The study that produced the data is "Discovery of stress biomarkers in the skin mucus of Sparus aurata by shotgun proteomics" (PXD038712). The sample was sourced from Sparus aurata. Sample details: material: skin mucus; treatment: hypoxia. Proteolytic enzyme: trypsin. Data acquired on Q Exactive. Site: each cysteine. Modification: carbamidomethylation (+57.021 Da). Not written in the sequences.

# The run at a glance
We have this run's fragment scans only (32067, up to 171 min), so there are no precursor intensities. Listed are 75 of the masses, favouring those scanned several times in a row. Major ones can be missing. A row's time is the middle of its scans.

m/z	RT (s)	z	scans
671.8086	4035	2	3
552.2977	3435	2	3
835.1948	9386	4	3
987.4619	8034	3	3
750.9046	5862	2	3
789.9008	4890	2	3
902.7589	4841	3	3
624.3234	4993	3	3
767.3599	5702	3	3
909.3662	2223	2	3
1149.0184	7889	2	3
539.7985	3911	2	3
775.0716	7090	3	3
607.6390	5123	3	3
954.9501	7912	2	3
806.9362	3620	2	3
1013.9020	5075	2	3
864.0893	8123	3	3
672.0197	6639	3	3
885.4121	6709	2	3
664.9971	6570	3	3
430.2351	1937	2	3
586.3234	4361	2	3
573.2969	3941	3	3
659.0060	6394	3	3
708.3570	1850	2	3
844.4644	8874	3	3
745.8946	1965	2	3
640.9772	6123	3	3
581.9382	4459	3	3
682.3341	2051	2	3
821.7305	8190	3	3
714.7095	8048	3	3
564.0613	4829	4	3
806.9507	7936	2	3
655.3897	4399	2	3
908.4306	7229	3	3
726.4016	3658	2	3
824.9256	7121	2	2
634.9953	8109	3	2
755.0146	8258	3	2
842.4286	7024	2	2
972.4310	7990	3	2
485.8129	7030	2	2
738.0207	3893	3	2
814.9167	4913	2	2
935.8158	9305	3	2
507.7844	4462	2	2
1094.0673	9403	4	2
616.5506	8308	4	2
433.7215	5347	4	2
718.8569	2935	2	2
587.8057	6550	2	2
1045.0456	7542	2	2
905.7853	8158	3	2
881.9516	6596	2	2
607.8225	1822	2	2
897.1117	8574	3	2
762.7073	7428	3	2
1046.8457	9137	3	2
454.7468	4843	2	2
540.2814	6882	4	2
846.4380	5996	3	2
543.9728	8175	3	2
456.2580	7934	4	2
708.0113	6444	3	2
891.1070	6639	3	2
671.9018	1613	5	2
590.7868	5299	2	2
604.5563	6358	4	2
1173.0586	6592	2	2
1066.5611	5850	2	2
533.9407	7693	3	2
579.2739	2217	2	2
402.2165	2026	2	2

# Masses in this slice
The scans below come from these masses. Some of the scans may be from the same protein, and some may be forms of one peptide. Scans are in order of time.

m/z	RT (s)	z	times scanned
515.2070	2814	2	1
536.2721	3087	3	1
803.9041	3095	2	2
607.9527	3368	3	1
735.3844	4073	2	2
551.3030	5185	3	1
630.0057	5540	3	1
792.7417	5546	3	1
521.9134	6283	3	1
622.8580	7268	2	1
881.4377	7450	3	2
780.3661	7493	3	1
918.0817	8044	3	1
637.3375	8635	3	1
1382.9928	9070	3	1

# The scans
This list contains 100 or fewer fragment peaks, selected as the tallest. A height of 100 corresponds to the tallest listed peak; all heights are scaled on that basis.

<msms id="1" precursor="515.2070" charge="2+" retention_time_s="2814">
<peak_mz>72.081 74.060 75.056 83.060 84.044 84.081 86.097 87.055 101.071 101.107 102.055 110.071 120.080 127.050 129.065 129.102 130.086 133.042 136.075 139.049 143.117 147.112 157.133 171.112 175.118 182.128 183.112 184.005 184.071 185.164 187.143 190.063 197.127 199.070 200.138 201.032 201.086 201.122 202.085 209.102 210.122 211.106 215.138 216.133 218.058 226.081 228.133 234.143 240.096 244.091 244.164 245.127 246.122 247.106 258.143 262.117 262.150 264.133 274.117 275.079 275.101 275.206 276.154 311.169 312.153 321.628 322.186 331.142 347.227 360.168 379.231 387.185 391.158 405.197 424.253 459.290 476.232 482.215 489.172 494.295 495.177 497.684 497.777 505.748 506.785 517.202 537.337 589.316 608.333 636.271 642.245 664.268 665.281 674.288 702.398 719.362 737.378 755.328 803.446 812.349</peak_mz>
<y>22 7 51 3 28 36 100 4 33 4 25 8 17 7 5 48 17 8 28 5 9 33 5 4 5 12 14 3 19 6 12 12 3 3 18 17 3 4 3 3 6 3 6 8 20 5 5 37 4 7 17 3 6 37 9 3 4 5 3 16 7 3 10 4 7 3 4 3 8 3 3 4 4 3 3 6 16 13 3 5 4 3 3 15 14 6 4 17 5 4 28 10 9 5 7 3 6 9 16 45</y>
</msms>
Interpreted peaks:
ion	m/z
y2	322.186
y3	482.215
y4	642.245
y4^2	321.628
y5	755.328
y6	812.349
b2	218.058
b3	275.079
a2	190.063
int CGL	331.142
imm(L/I)	86.097
imm(F)	120.080
imm(C(cam))	133.042
Sequence: GCGLCCRF (prob. 0.50); else GCGICCRF (prob. 0.50)
I/L variants: identical fragment masses.
Another precursor seems to contribute: QVTLLAEEK (2+, m/z 515.79): y1 147.112, b2 228.133, y2 276.154, y3 405.197, y4 476.232, y5 589.316, y6 702.398, y7 803.446

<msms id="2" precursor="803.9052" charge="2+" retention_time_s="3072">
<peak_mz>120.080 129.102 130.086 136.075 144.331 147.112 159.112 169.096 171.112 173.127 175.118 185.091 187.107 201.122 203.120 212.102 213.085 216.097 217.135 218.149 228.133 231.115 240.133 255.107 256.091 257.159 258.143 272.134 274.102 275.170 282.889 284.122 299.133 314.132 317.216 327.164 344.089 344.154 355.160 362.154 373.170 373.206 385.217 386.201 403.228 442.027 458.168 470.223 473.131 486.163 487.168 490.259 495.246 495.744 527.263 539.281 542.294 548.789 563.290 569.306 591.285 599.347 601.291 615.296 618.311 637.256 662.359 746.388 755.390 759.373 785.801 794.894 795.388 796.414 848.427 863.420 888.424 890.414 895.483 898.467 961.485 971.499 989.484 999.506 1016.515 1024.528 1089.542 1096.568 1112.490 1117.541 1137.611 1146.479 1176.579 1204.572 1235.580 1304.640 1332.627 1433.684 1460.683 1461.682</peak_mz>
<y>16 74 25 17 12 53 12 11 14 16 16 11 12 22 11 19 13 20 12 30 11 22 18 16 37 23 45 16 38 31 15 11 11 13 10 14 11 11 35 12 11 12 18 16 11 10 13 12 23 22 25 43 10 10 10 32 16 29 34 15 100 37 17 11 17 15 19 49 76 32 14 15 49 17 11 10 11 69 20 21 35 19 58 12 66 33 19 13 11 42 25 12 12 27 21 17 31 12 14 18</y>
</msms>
Interpreted peaks:
ion	m/z
y1	147.112
y2	275.170
y3	403.228
y4	490.259
y7	848.427
y9	1016.515
y13^2	746.388
b2	272.134
b5	591.285
b7	759.373
b8	890.414
b9	989.484
b9^2	495.246
b10	1117.541
b11	1204.572
b12	1332.627
b13	1460.683
y1-H2O	129.102
y1-NH3	130.086
y2-H2O	257.159
y2-NH3	258.143
y3-H2O	385.217
y3-NH3	386.201
y5-NH3	601.291
b2-NH3	255.107
a5	563.290
a9	961.485
a10	1089.542
a11	1176.579
a12	1304.640
precursor-H2O^2	794.894
precursor-NH3^2	795.388
int QSQ	344.154
int PAMVQ	527.263
imm(Y)	136.075
b9^2+i	495.744
b13+i	1461.682
Sequence: DRYGVPAMVQSQQK (prob. 0.99)

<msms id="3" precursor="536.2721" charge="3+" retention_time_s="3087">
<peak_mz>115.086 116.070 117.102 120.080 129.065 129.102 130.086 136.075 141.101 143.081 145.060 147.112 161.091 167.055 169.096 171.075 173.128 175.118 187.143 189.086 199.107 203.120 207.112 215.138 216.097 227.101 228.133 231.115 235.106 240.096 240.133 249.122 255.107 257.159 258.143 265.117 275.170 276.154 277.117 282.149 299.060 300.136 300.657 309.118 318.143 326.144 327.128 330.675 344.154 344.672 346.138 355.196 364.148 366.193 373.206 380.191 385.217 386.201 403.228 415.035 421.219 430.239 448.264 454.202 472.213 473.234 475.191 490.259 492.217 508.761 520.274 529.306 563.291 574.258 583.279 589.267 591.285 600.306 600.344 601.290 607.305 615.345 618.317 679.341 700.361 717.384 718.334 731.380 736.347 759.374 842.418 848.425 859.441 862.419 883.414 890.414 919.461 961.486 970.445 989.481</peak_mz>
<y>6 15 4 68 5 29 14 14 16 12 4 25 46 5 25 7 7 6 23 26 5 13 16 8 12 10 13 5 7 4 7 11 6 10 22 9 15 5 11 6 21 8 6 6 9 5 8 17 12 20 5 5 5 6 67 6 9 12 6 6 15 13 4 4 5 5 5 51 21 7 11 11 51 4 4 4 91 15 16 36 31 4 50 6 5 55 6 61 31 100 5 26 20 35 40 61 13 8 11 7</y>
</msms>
Same neutral mass as scan 2, in a different charge state and at about the same time. The peaks in common include scan 2's b7, b8, b9, y1, y2, y3, y4 and y7.
Interpreted peaks:
ion	m/z
y1	147.112
y2	275.170
y3	403.228
y4	490.259
y5	618.317
y6	717.384
y7	848.425
y8	919.461
y9^2	508.761
b4	492.217
b5	591.285
b6^2	344.672
b7	759.374
b7^2	380.191
b8	890.414
b9	989.481
y1-H2O	129.102
y1-NH3	130.086
y2-H2O	257.159
y2-NH3	258.143
y3-H2O	385.217
y3-NH3	386.201
y4-NH3	473.234
y5-H2O	600.306
y5-NH3	601.290
y5-H2O^2	300.657
y6-NH3	700.361
b2-NH3	255.107
b4-NH3	475.191
b5-NH3	574.258
a5	563.291
a7	731.380
a8	862.419
a9	961.486
int PA-CO	141.101
int PA	169.096
int MV-CO	203.120
int QS	216.097
int VQ	228.133
int MV	231.115
int PAM	300.136
int QSQ-H2O	326.144
int QSQ	344.154
int QSQQ	472.213
imm(Y)	136.075
Sequence: DRYGVPAMVQSQQK (prob. 0.99)
Another precursor seems to contribute: TSFESFPEK (2+, m/z 536.25): b2 189.086, y2 276.154, y3 373.206, y4 520.274, y5 607.305, y6 736.347, y7 883.414, y8 970.445

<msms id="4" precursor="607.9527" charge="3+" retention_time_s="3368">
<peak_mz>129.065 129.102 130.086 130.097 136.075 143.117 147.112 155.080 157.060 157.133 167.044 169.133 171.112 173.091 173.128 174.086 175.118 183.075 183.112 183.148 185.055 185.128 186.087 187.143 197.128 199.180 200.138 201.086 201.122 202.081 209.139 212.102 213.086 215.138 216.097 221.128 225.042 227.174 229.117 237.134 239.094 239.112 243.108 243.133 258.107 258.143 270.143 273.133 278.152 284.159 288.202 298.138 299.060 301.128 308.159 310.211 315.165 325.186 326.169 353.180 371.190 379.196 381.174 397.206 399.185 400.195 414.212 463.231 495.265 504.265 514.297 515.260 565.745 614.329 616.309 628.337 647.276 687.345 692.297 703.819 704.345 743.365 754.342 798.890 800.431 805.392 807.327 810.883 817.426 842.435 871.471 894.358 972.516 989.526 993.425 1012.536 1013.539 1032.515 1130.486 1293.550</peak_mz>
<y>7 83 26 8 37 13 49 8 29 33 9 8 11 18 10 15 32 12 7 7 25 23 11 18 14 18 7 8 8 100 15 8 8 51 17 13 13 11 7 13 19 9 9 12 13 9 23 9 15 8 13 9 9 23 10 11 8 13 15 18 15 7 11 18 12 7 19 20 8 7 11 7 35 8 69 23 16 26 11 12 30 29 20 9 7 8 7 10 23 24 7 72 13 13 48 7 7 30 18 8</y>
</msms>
Interpreted peaks:
ion	m/z
y1	147.112
y2	278.152
y4	463.231
y6	692.297
y7	807.327
y8	894.358
y9	993.425
y10	1130.486
y10^2	565.745
y11	1293.550
y11^2	647.276
y12^2	703.819
y13^2	754.342
y14^2	810.883
b2	202.081
b3	315.165
y1-H2O	129.102
y1-NH3	130.086
b2-NH3	185.055
b3-NH3	298.138
b4-NH3	399.185
a2	174.086
int YHV	400.195
int LYH	414.212
int TLYH	515.260
imm(Y)	136.075
Sequence: SNLTLYHVSDNDGQMK (prob. 0.99)
Another precursor seems to contribute: ALSQLAEVEEK (2+, m/z 608.83): b2 185.128, y4 504.265, y6 704.345, y7 817.426, y9 1032.515

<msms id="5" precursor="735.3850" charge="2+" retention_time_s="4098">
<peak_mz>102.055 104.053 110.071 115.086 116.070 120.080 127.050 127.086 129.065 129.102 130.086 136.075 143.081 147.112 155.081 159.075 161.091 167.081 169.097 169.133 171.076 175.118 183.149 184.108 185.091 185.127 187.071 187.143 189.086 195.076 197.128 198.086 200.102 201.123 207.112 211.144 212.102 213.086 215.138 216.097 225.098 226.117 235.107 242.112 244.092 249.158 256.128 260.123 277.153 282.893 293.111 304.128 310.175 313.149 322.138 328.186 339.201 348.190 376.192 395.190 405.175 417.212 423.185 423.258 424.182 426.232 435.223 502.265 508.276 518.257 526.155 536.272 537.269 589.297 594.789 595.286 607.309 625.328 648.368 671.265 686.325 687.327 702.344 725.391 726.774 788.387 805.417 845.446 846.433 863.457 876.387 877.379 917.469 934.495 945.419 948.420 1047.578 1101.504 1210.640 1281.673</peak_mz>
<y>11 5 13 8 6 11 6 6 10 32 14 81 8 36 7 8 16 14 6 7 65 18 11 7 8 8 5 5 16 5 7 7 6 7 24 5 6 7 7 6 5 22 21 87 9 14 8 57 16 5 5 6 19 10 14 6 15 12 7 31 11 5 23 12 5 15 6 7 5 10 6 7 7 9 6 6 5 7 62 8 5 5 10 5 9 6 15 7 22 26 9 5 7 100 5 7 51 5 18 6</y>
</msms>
Interpreted peaks:
ion	m/z
y1	147.112
y2	310.175
y3	423.258
y5	648.368
y7	863.457
y8	934.495
y9	1047.578
y10	1210.640
y11	1281.673
b2	189.086
b3	260.123
b4	423.185
b5	536.272
b6	607.309
y1-H2O	129.102
y1-NH3	130.086
y7-H2O	845.446
y7-NH3	846.433
y8-NH3	917.469
b2-H2O	171.076
b3-H2O	242.112
b4-H2O	405.175
b5-H2O	518.257
b6-H2O	589.297
a2	161.091
a4	395.190
a5	508.276
int SA	159.075
int SP-H2O	167.081
int SP	185.091
int LA	185.127
int QS-H2O	198.086
int AQ	200.102
int AY-CO	207.112
int QS	216.097
int PQ	226.117
int AY	235.107
int YL-CO	249.158
int YL	277.153
int SAY-H2O	304.128
int QSP	313.149
int SAY	322.138
int PQL	339.201
int AYL	348.190
int SPQL	426.232
int SAYL	435.223
int PQLY	502.265
imm(Y)	136.075
Sequence: TSAYLAQSPQLYK (prob. 0.99)

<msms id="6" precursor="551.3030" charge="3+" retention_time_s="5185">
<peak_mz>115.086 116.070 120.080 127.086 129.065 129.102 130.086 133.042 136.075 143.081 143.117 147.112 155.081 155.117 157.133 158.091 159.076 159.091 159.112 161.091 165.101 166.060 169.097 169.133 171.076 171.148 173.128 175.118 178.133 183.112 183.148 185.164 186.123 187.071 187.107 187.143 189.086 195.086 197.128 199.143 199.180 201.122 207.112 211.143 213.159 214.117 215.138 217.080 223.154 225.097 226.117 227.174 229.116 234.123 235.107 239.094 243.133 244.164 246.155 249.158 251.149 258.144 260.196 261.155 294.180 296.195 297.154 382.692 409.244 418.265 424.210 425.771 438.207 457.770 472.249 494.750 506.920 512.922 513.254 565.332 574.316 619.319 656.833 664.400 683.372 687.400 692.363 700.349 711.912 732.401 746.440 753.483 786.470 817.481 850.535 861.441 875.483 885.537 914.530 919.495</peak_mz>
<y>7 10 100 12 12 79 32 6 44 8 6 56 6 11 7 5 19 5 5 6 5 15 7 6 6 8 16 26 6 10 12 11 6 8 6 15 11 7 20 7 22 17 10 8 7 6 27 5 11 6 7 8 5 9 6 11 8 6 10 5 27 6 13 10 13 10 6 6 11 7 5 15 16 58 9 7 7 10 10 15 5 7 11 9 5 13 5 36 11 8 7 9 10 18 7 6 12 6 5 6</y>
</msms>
Interpreted peaks:
ion	m/z
y1	147.112
y2	260.196
y4	418.265
y5	565.332
y6	664.400
y14^2	732.401
b2	189.086
b9^2	438.207
b10^2	494.750
y1-H2O	129.102
y1-NH3	130.086
y4-NH3^2	201.122
b2-H2O	171.076
a2	161.091
imm(F)	120.080
Sequence: STVHGHAGQLVFGTLK (prob. 0.90)

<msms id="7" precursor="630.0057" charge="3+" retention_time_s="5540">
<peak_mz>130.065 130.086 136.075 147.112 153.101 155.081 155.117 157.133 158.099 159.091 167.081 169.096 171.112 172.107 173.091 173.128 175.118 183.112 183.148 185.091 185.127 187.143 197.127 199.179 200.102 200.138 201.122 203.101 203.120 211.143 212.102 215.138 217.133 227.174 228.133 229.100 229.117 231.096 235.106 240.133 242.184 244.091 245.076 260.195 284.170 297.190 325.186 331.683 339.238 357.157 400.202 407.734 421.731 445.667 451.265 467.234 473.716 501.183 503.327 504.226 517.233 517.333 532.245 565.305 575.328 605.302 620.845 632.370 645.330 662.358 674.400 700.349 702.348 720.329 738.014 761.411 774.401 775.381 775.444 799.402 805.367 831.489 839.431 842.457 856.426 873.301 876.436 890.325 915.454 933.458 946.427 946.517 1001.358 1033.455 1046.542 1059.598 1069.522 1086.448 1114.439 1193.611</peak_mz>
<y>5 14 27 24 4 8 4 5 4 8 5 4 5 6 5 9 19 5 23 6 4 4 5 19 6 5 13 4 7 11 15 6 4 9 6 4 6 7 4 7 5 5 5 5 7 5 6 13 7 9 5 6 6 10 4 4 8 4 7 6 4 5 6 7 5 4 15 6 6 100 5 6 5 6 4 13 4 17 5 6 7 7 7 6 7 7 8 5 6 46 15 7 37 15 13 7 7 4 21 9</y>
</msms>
Interpreted peaks: none
Sequence: no peptide assigned

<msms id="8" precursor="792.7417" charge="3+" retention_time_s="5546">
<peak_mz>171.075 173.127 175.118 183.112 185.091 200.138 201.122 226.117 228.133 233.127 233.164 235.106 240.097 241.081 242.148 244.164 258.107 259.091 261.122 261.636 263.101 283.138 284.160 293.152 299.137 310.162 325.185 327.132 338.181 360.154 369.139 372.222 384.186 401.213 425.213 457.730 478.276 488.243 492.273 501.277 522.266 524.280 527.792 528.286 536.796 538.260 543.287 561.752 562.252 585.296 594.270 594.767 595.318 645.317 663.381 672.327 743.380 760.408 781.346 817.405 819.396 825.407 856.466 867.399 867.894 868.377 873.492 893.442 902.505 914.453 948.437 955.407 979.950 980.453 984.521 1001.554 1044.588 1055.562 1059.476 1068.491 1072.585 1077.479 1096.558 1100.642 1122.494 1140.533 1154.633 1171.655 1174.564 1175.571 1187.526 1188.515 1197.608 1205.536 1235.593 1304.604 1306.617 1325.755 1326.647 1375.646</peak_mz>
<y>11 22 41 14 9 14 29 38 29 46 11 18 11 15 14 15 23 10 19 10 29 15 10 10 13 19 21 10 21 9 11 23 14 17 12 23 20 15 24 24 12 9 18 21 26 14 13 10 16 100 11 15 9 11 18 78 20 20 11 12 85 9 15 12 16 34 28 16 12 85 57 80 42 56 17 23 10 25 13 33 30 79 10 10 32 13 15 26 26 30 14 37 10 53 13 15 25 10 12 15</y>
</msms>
Interpreted peaks:
ion	m/z
y1	175.118
y3	401.213
y4	488.243
y5	585.296
y5^2	293.152
y6	672.327
y7	819.396
y8	948.437
y9	1077.479
y10	1205.536
y11	1304.604
y12	1375.646
b2	228.133
b4	478.276
b7	760.408
b8	873.492
b9	1001.554
b9^2	501.277
b10	1072.585
b10^2	536.796
b11	1171.655
y3-NH3	384.186
y9-H2O	1059.476
y10-H2O	1187.526
y10-NH3	1188.515
y10-H2O^2	594.270
b7-NH3	743.380
b8-NH3	856.466
b9-NH3	984.521
b9-H2O^2	492.273
b10-NH3	1055.562
b10-H2O^2	527.792
b10-NH3^2	528.286
b11-NH3	1154.633
a2	200.138
a10	1044.588
int SP	185.091
int FS	235.106
int QE-H2O	240.097
int EE-H2O	241.081
int QI	242.148
int QE	258.107
int EE	259.091
int PGQ	283.138
int PGQIQ	524.280
int PGQIQA	595.318
y10-H2O^2+i	594.767
Sequence: QVIHPGQIQAVQEEFSPSPER (prob. 0.90)

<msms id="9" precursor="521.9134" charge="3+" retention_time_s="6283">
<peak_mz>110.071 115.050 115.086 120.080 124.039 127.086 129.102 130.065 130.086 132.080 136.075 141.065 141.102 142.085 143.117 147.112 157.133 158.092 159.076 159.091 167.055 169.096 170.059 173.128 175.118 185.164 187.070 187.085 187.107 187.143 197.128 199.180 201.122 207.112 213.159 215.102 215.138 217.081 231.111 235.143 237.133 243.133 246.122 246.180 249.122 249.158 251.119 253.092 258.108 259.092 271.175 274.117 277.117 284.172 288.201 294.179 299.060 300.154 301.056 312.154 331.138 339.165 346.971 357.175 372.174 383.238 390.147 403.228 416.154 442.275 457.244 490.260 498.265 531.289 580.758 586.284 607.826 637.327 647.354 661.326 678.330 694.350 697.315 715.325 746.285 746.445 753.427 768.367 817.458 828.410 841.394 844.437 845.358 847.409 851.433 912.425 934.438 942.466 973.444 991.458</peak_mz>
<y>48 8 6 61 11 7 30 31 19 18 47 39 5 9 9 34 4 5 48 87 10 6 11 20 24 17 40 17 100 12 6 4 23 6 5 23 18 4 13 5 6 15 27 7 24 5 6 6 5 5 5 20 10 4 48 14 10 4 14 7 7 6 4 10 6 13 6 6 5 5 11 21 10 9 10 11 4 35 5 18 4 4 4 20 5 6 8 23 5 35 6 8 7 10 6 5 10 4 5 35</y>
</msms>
Interpreted peaks:
ion	m/z
y1	147.112
y2	246.180
y3	383.238
y4	498.265
y5	661.326
y6	847.409
y7	934.438
y8	991.458
b2	187.070
b3	300.154
y1-H2O	129.102
y1-NH3	130.086
y8-H2O	973.444
y9-NH3^2	580.758
a2	159.076
int SWG	331.138
int YDH	416.154
imm(H)	110.071
imm(Y)	136.075
imm(W)	159.091
Sequence: GELSWGSWYDHVK (prob. 0.99)

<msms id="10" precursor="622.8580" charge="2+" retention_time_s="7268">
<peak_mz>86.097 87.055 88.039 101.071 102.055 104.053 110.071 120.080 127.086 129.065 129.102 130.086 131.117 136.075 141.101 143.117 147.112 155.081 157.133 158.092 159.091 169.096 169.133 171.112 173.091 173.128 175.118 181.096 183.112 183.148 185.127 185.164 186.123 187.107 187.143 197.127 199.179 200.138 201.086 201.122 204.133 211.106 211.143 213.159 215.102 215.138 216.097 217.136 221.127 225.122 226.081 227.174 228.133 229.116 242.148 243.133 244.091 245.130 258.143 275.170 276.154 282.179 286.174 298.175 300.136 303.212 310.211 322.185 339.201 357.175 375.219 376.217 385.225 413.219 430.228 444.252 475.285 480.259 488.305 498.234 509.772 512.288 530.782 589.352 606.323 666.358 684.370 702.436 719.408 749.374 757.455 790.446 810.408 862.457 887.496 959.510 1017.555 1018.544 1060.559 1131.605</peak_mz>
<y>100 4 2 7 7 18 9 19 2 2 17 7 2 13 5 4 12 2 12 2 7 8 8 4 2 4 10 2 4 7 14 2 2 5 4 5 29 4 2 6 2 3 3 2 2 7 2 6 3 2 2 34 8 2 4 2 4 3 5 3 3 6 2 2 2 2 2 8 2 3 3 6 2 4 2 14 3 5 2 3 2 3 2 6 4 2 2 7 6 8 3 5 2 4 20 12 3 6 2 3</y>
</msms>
Interpreted peaks:
ion	m/z
y1	147.112
y2	204.133
y3	275.170
y4	376.217
y5	475.285
y6	606.323
y7	719.408
y8	790.446
y9	887.496
y9^2	444.252
y10	1018.544
y10^2	509.772
b2	227.174
y1-H2O	129.102
y1-NH3	130.086
y2-H2O	186.123
y2-NH3	187.107
y3-NH3	258.143
a2	199.179
int AG-CO	101.071
int AG	129.065
int PA-CO	141.101
int TA-H2O	155.081
int AL-CO	157.133
int PA	169.096
int TA	173.091
int VT-CO	173.128
int VT-H2O	183.112
int AL	185.127
int VT	201.122
int LM-CO	217.136
int LM	245.130
int PAL	282.179
int MPA	300.136
int LMPA	413.219
int PALMV	512.288
imm(L/I)	86.097
imm(M)	104.053
Sequence: LLMPALMVTAGK (prob. 0.99)

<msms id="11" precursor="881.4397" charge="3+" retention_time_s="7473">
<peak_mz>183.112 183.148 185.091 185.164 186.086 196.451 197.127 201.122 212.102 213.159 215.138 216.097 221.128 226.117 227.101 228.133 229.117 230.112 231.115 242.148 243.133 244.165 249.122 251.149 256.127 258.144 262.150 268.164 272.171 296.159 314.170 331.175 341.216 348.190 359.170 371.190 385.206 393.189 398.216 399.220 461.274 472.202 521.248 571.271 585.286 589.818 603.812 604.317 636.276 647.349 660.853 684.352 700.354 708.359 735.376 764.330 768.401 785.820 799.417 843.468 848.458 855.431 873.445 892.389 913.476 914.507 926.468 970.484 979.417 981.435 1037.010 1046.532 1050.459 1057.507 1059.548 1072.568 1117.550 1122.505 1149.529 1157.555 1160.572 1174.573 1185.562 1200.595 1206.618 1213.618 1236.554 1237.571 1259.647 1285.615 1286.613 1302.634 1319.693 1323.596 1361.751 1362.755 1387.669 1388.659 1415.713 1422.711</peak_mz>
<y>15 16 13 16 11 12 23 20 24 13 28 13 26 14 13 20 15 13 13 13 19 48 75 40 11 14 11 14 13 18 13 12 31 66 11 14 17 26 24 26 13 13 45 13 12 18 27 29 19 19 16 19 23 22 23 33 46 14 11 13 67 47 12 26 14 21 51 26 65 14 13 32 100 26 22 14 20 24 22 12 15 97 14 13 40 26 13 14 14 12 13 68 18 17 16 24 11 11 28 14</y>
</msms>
Interpreted peaks:
ion	m/z
y2	262.150
y3	393.189
y5	521.248
y6	636.276
y7	764.330
y8	892.389
y9	979.417
y10	1050.459
y11	1149.529
y12	1236.554
y13	1323.596
y23^2	1200.595
b2	243.133
b3	371.190
b6	735.376
b7	848.458
b10	1059.548
b11	1206.618
b11^2	603.812
b12	1319.693
a2	215.138
int PGG	212.102
int SVA	258.144
int LPG	268.164
int FLS	348.190
int PGGF	359.170
b11^2+i	604.317
Sequence: LEQLHNLPGGFLSSVASQQDGAMSR (prob. 0.99)

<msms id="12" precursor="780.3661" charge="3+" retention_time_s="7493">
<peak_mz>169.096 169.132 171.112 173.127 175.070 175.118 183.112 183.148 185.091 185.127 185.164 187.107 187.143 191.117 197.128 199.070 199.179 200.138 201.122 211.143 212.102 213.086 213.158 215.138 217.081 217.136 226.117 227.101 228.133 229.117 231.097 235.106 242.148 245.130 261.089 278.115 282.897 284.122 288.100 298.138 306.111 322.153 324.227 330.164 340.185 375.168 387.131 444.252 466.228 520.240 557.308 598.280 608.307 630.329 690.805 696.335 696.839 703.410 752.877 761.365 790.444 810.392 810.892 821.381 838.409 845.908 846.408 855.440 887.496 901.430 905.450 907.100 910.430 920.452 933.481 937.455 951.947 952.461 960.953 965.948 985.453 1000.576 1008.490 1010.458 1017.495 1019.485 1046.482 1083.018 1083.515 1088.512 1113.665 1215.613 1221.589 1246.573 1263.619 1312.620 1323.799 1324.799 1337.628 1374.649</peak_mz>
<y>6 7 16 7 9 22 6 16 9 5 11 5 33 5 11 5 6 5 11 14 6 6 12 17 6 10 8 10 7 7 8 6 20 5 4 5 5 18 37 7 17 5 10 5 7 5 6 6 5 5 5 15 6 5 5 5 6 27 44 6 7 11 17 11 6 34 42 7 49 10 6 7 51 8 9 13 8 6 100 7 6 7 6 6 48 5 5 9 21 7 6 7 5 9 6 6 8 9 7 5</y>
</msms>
Interpreted peaks:
ion	m/z
y1	175.118
y6	838.409
y10^2	696.335
y11^2	752.877
y12^2	810.392
y13^2	845.908
y14^2	910.430
y15^2	960.953
y16^2	1017.495
y17^2	1083.018
b2	175.070
b3	306.111
b5	520.240
y6-NH3	821.381
y7-NH3	920.452
y8-NH3	1083.515
y9-NH3	1246.573
y10-NH3	1374.649
y14-H2O^2	901.430
y15-H2O^2	951.947
y16-H2O^2	1008.490
b3-H2O	288.100
a3	278.115
int VS-H2O	169.096
int VS	187.107
int LT-CO	187.143
int LT-H2O	197.128
int DL-CO	201.122
int TE-H2O	213.086
int LT	215.138
int ML-CO	217.136
int DL	229.117
int TE	231.097
int LQ	242.148
int ML	245.130
y10^2+i	696.839
y12^2+i	810.892
y13^2+i	846.408
Sequence: SSMLTEADLQYYVSQYRER (prob. 0.90)

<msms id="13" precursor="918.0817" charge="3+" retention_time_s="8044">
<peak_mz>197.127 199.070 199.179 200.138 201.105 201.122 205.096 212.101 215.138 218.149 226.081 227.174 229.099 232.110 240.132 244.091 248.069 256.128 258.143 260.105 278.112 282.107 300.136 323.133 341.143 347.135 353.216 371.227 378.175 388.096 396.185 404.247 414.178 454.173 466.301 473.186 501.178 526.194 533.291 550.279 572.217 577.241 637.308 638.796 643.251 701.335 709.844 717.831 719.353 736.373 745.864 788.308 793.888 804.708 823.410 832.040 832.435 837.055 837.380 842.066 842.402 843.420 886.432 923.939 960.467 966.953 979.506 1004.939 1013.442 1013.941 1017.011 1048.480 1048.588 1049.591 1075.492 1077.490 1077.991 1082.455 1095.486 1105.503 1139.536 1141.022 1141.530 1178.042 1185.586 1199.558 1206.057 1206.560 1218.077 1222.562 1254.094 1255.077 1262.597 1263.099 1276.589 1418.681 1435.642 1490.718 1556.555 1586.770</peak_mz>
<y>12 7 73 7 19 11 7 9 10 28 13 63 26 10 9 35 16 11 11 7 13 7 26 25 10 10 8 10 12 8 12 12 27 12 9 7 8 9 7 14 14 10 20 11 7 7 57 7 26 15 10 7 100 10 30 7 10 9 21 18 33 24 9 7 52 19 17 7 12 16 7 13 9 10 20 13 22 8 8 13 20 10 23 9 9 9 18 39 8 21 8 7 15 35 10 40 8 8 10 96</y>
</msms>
Interpreted peaks:
ion	m/z
y4	550.279
y5	637.308
y6	736.373
y7	823.410
y8	960.467
y9	1075.492
y10	1222.562
y12	1418.681
y12^2	709.844
y14	1586.770
y14^2	793.888
y15^2	843.420
y17^2	966.953
y18^2	1048.480
y19^2	1105.503
y20^2	1141.022
y22^2	1255.077
y22^3	837.055
b2	244.091
b3	341.143
y6-NH3	719.353
y12-NH3^2	701.335
b2-H2O	226.081
b3-H2O	323.133
b4-H2O	454.173
b5-NH3	526.194
int VP	197.127
int PM-CO	201.105
int NP	212.101
int PM	229.099
int CV-CO	232.110
int SC	248.069
int CV	260.105
int NY	278.112
int PMA	300.136
int SCV	347.135
int NPMA	414.178
int PMANY	577.241
y20^2+i	1141.530
Sequence: ENPMANYSCVPAPVFDHSVSPFMR (prob. 0.99)
Another precursor seems to contribute: IIIGSLKEEFGEGTHCFIGEESVAK (3+, m/z 917.46): y2 218.149, b2 227.174, y4 404.247, y5 533.291, y8 832.435, y9 979.506, y10 1139.536, y11 1276.589

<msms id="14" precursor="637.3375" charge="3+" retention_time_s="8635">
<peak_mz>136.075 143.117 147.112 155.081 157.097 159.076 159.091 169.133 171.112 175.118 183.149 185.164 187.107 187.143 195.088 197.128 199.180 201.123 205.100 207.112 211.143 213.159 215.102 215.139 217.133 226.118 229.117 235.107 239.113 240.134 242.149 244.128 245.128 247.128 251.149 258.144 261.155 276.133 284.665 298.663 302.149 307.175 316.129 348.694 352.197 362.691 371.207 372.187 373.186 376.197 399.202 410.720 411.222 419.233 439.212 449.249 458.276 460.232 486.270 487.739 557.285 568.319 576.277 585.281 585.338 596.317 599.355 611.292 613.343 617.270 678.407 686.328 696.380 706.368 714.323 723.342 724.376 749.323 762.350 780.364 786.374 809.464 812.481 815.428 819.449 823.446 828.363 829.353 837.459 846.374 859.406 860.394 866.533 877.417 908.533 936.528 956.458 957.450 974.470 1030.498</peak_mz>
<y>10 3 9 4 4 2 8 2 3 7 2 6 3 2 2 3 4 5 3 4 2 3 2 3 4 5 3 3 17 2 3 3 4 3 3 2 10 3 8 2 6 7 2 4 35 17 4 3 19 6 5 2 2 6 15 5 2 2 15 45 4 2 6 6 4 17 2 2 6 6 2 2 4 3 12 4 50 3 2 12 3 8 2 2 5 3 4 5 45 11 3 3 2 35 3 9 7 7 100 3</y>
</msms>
Interpreted peaks:
ion	m/z
y1	147.112
y2	261.155
y4	576.277
y5	723.342
y6	780.364
y7	877.417
y7^2	439.212
y8	974.470
y8^2	487.739
b2	239.113
b3	352.197
b4	449.249
b5	596.317
b5^2	298.663
b6	724.376
b6^2	362.691
b7	837.459
b7^2	419.233
b8	936.528
y2-NH3	244.128
y3-H2O	372.187
y6-H2O	762.350
y7-H2O	859.406
y7-NH3	860.394
y8-H2O	956.458
y8-NH3	957.450
b6-H2O	706.368
b7-H2O	819.449
b7-NH3^2	410.720
a5	568.319
a6	696.380
a7	809.464
a8	908.533
int PG	155.081
int VP-CO	169.133
int LP-CO	183.149
int LV-CO	185.164
int VP	197.128
int LP	211.143
int LV	213.159
int PF-CO	217.133
int QL	242.149
int PF	245.128
int HL	251.149
int FQ	276.133
int PGF	302.149
int WE	316.129
int PFQ	373.186
int PPGF	399.202
int LPFQ	486.270
int PPGFW	585.281
int PFQLV	585.338
int PGFWE	617.270
int PPGFWE	714.323
imm(W)	159.091
Sequence: THLPFQLVPPGFWENK (prob. 0.99)

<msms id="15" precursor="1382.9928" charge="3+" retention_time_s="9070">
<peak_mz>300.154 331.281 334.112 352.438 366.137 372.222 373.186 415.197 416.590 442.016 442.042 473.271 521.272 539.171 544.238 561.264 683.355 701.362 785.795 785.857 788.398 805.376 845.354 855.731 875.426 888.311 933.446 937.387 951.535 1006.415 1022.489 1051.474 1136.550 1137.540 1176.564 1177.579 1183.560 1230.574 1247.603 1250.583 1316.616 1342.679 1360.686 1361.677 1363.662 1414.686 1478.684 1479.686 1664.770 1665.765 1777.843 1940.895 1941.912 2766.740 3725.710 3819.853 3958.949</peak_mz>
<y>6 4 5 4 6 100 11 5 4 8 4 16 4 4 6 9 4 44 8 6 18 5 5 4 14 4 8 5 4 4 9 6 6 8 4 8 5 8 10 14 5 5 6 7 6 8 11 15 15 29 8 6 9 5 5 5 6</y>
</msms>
Interpreted peaks: none
Sequence: no reliable match

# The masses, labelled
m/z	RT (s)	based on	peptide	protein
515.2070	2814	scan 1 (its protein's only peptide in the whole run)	GCGLCCRF (I or L uncertain)	Hepcidin-like (A0A671WFX4) (rests on one peptide)
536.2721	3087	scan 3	DRYGVPAMVQSQQK	DARS1
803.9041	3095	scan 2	DRYGVPAMVQSQQK	DARS1
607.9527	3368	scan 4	SNLTLYHVSDNDGQMK	AVIL
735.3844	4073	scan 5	TSAYLAQSPQLYK	DARS1
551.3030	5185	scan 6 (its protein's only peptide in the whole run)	STVHGHAGQLVFGTLK	PNP (rests on one peptide)
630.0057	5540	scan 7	not assigned	-
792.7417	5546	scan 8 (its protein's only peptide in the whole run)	QVIHPGQIQAVQEEFSPSPER	CLYBL (rests on one peptide)
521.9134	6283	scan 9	GELSWGSWYDHVK	SULT1C4
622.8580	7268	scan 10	LLMPALMVTAGK	Epoxide hydrolase 2, cytoplasmic (A0A671Z0Y3)
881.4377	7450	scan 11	LEQLHNLPGGFLSSVASQQDGAMSR	Epoxide hydrolase 2, cytoplasmic (A0A671Z0Y3)
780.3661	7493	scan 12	SSMLTEADLQYYVSQYRER	Epoxide hydrolase 2, cytoplasmic (A0A671Z0Y3)
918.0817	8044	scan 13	ENPMANYSCVPAPVFDHSVSPFMR	SULT1C4
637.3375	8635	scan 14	THLPFQLVPPGFWENK	SULT1C4
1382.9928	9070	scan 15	not assigned	-

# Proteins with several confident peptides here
- Scans 2, 3 and 5: 2 peptides of Aspartate--tRNA ligase, cytoplasmic (DARS1, A0A671XKG4). These scans cover residues 57-70 and 272-284 of its 531 residues.
- Scans 9, 13 and 14: 3 peptides of Sulfotransferase (SULT1C4, A0A671YMK0). These scans cover residues 121-136, 179-191 and 248-271 of its 309 residues.
- Scans 10, 11 and 12: 3 peptides of Epoxide hydrolase 2, cytoplasmic (LOC115577027, A0A671Z0Y3). These scans cover residues 27-51, 442-460 and 487-498 of its 561 residues.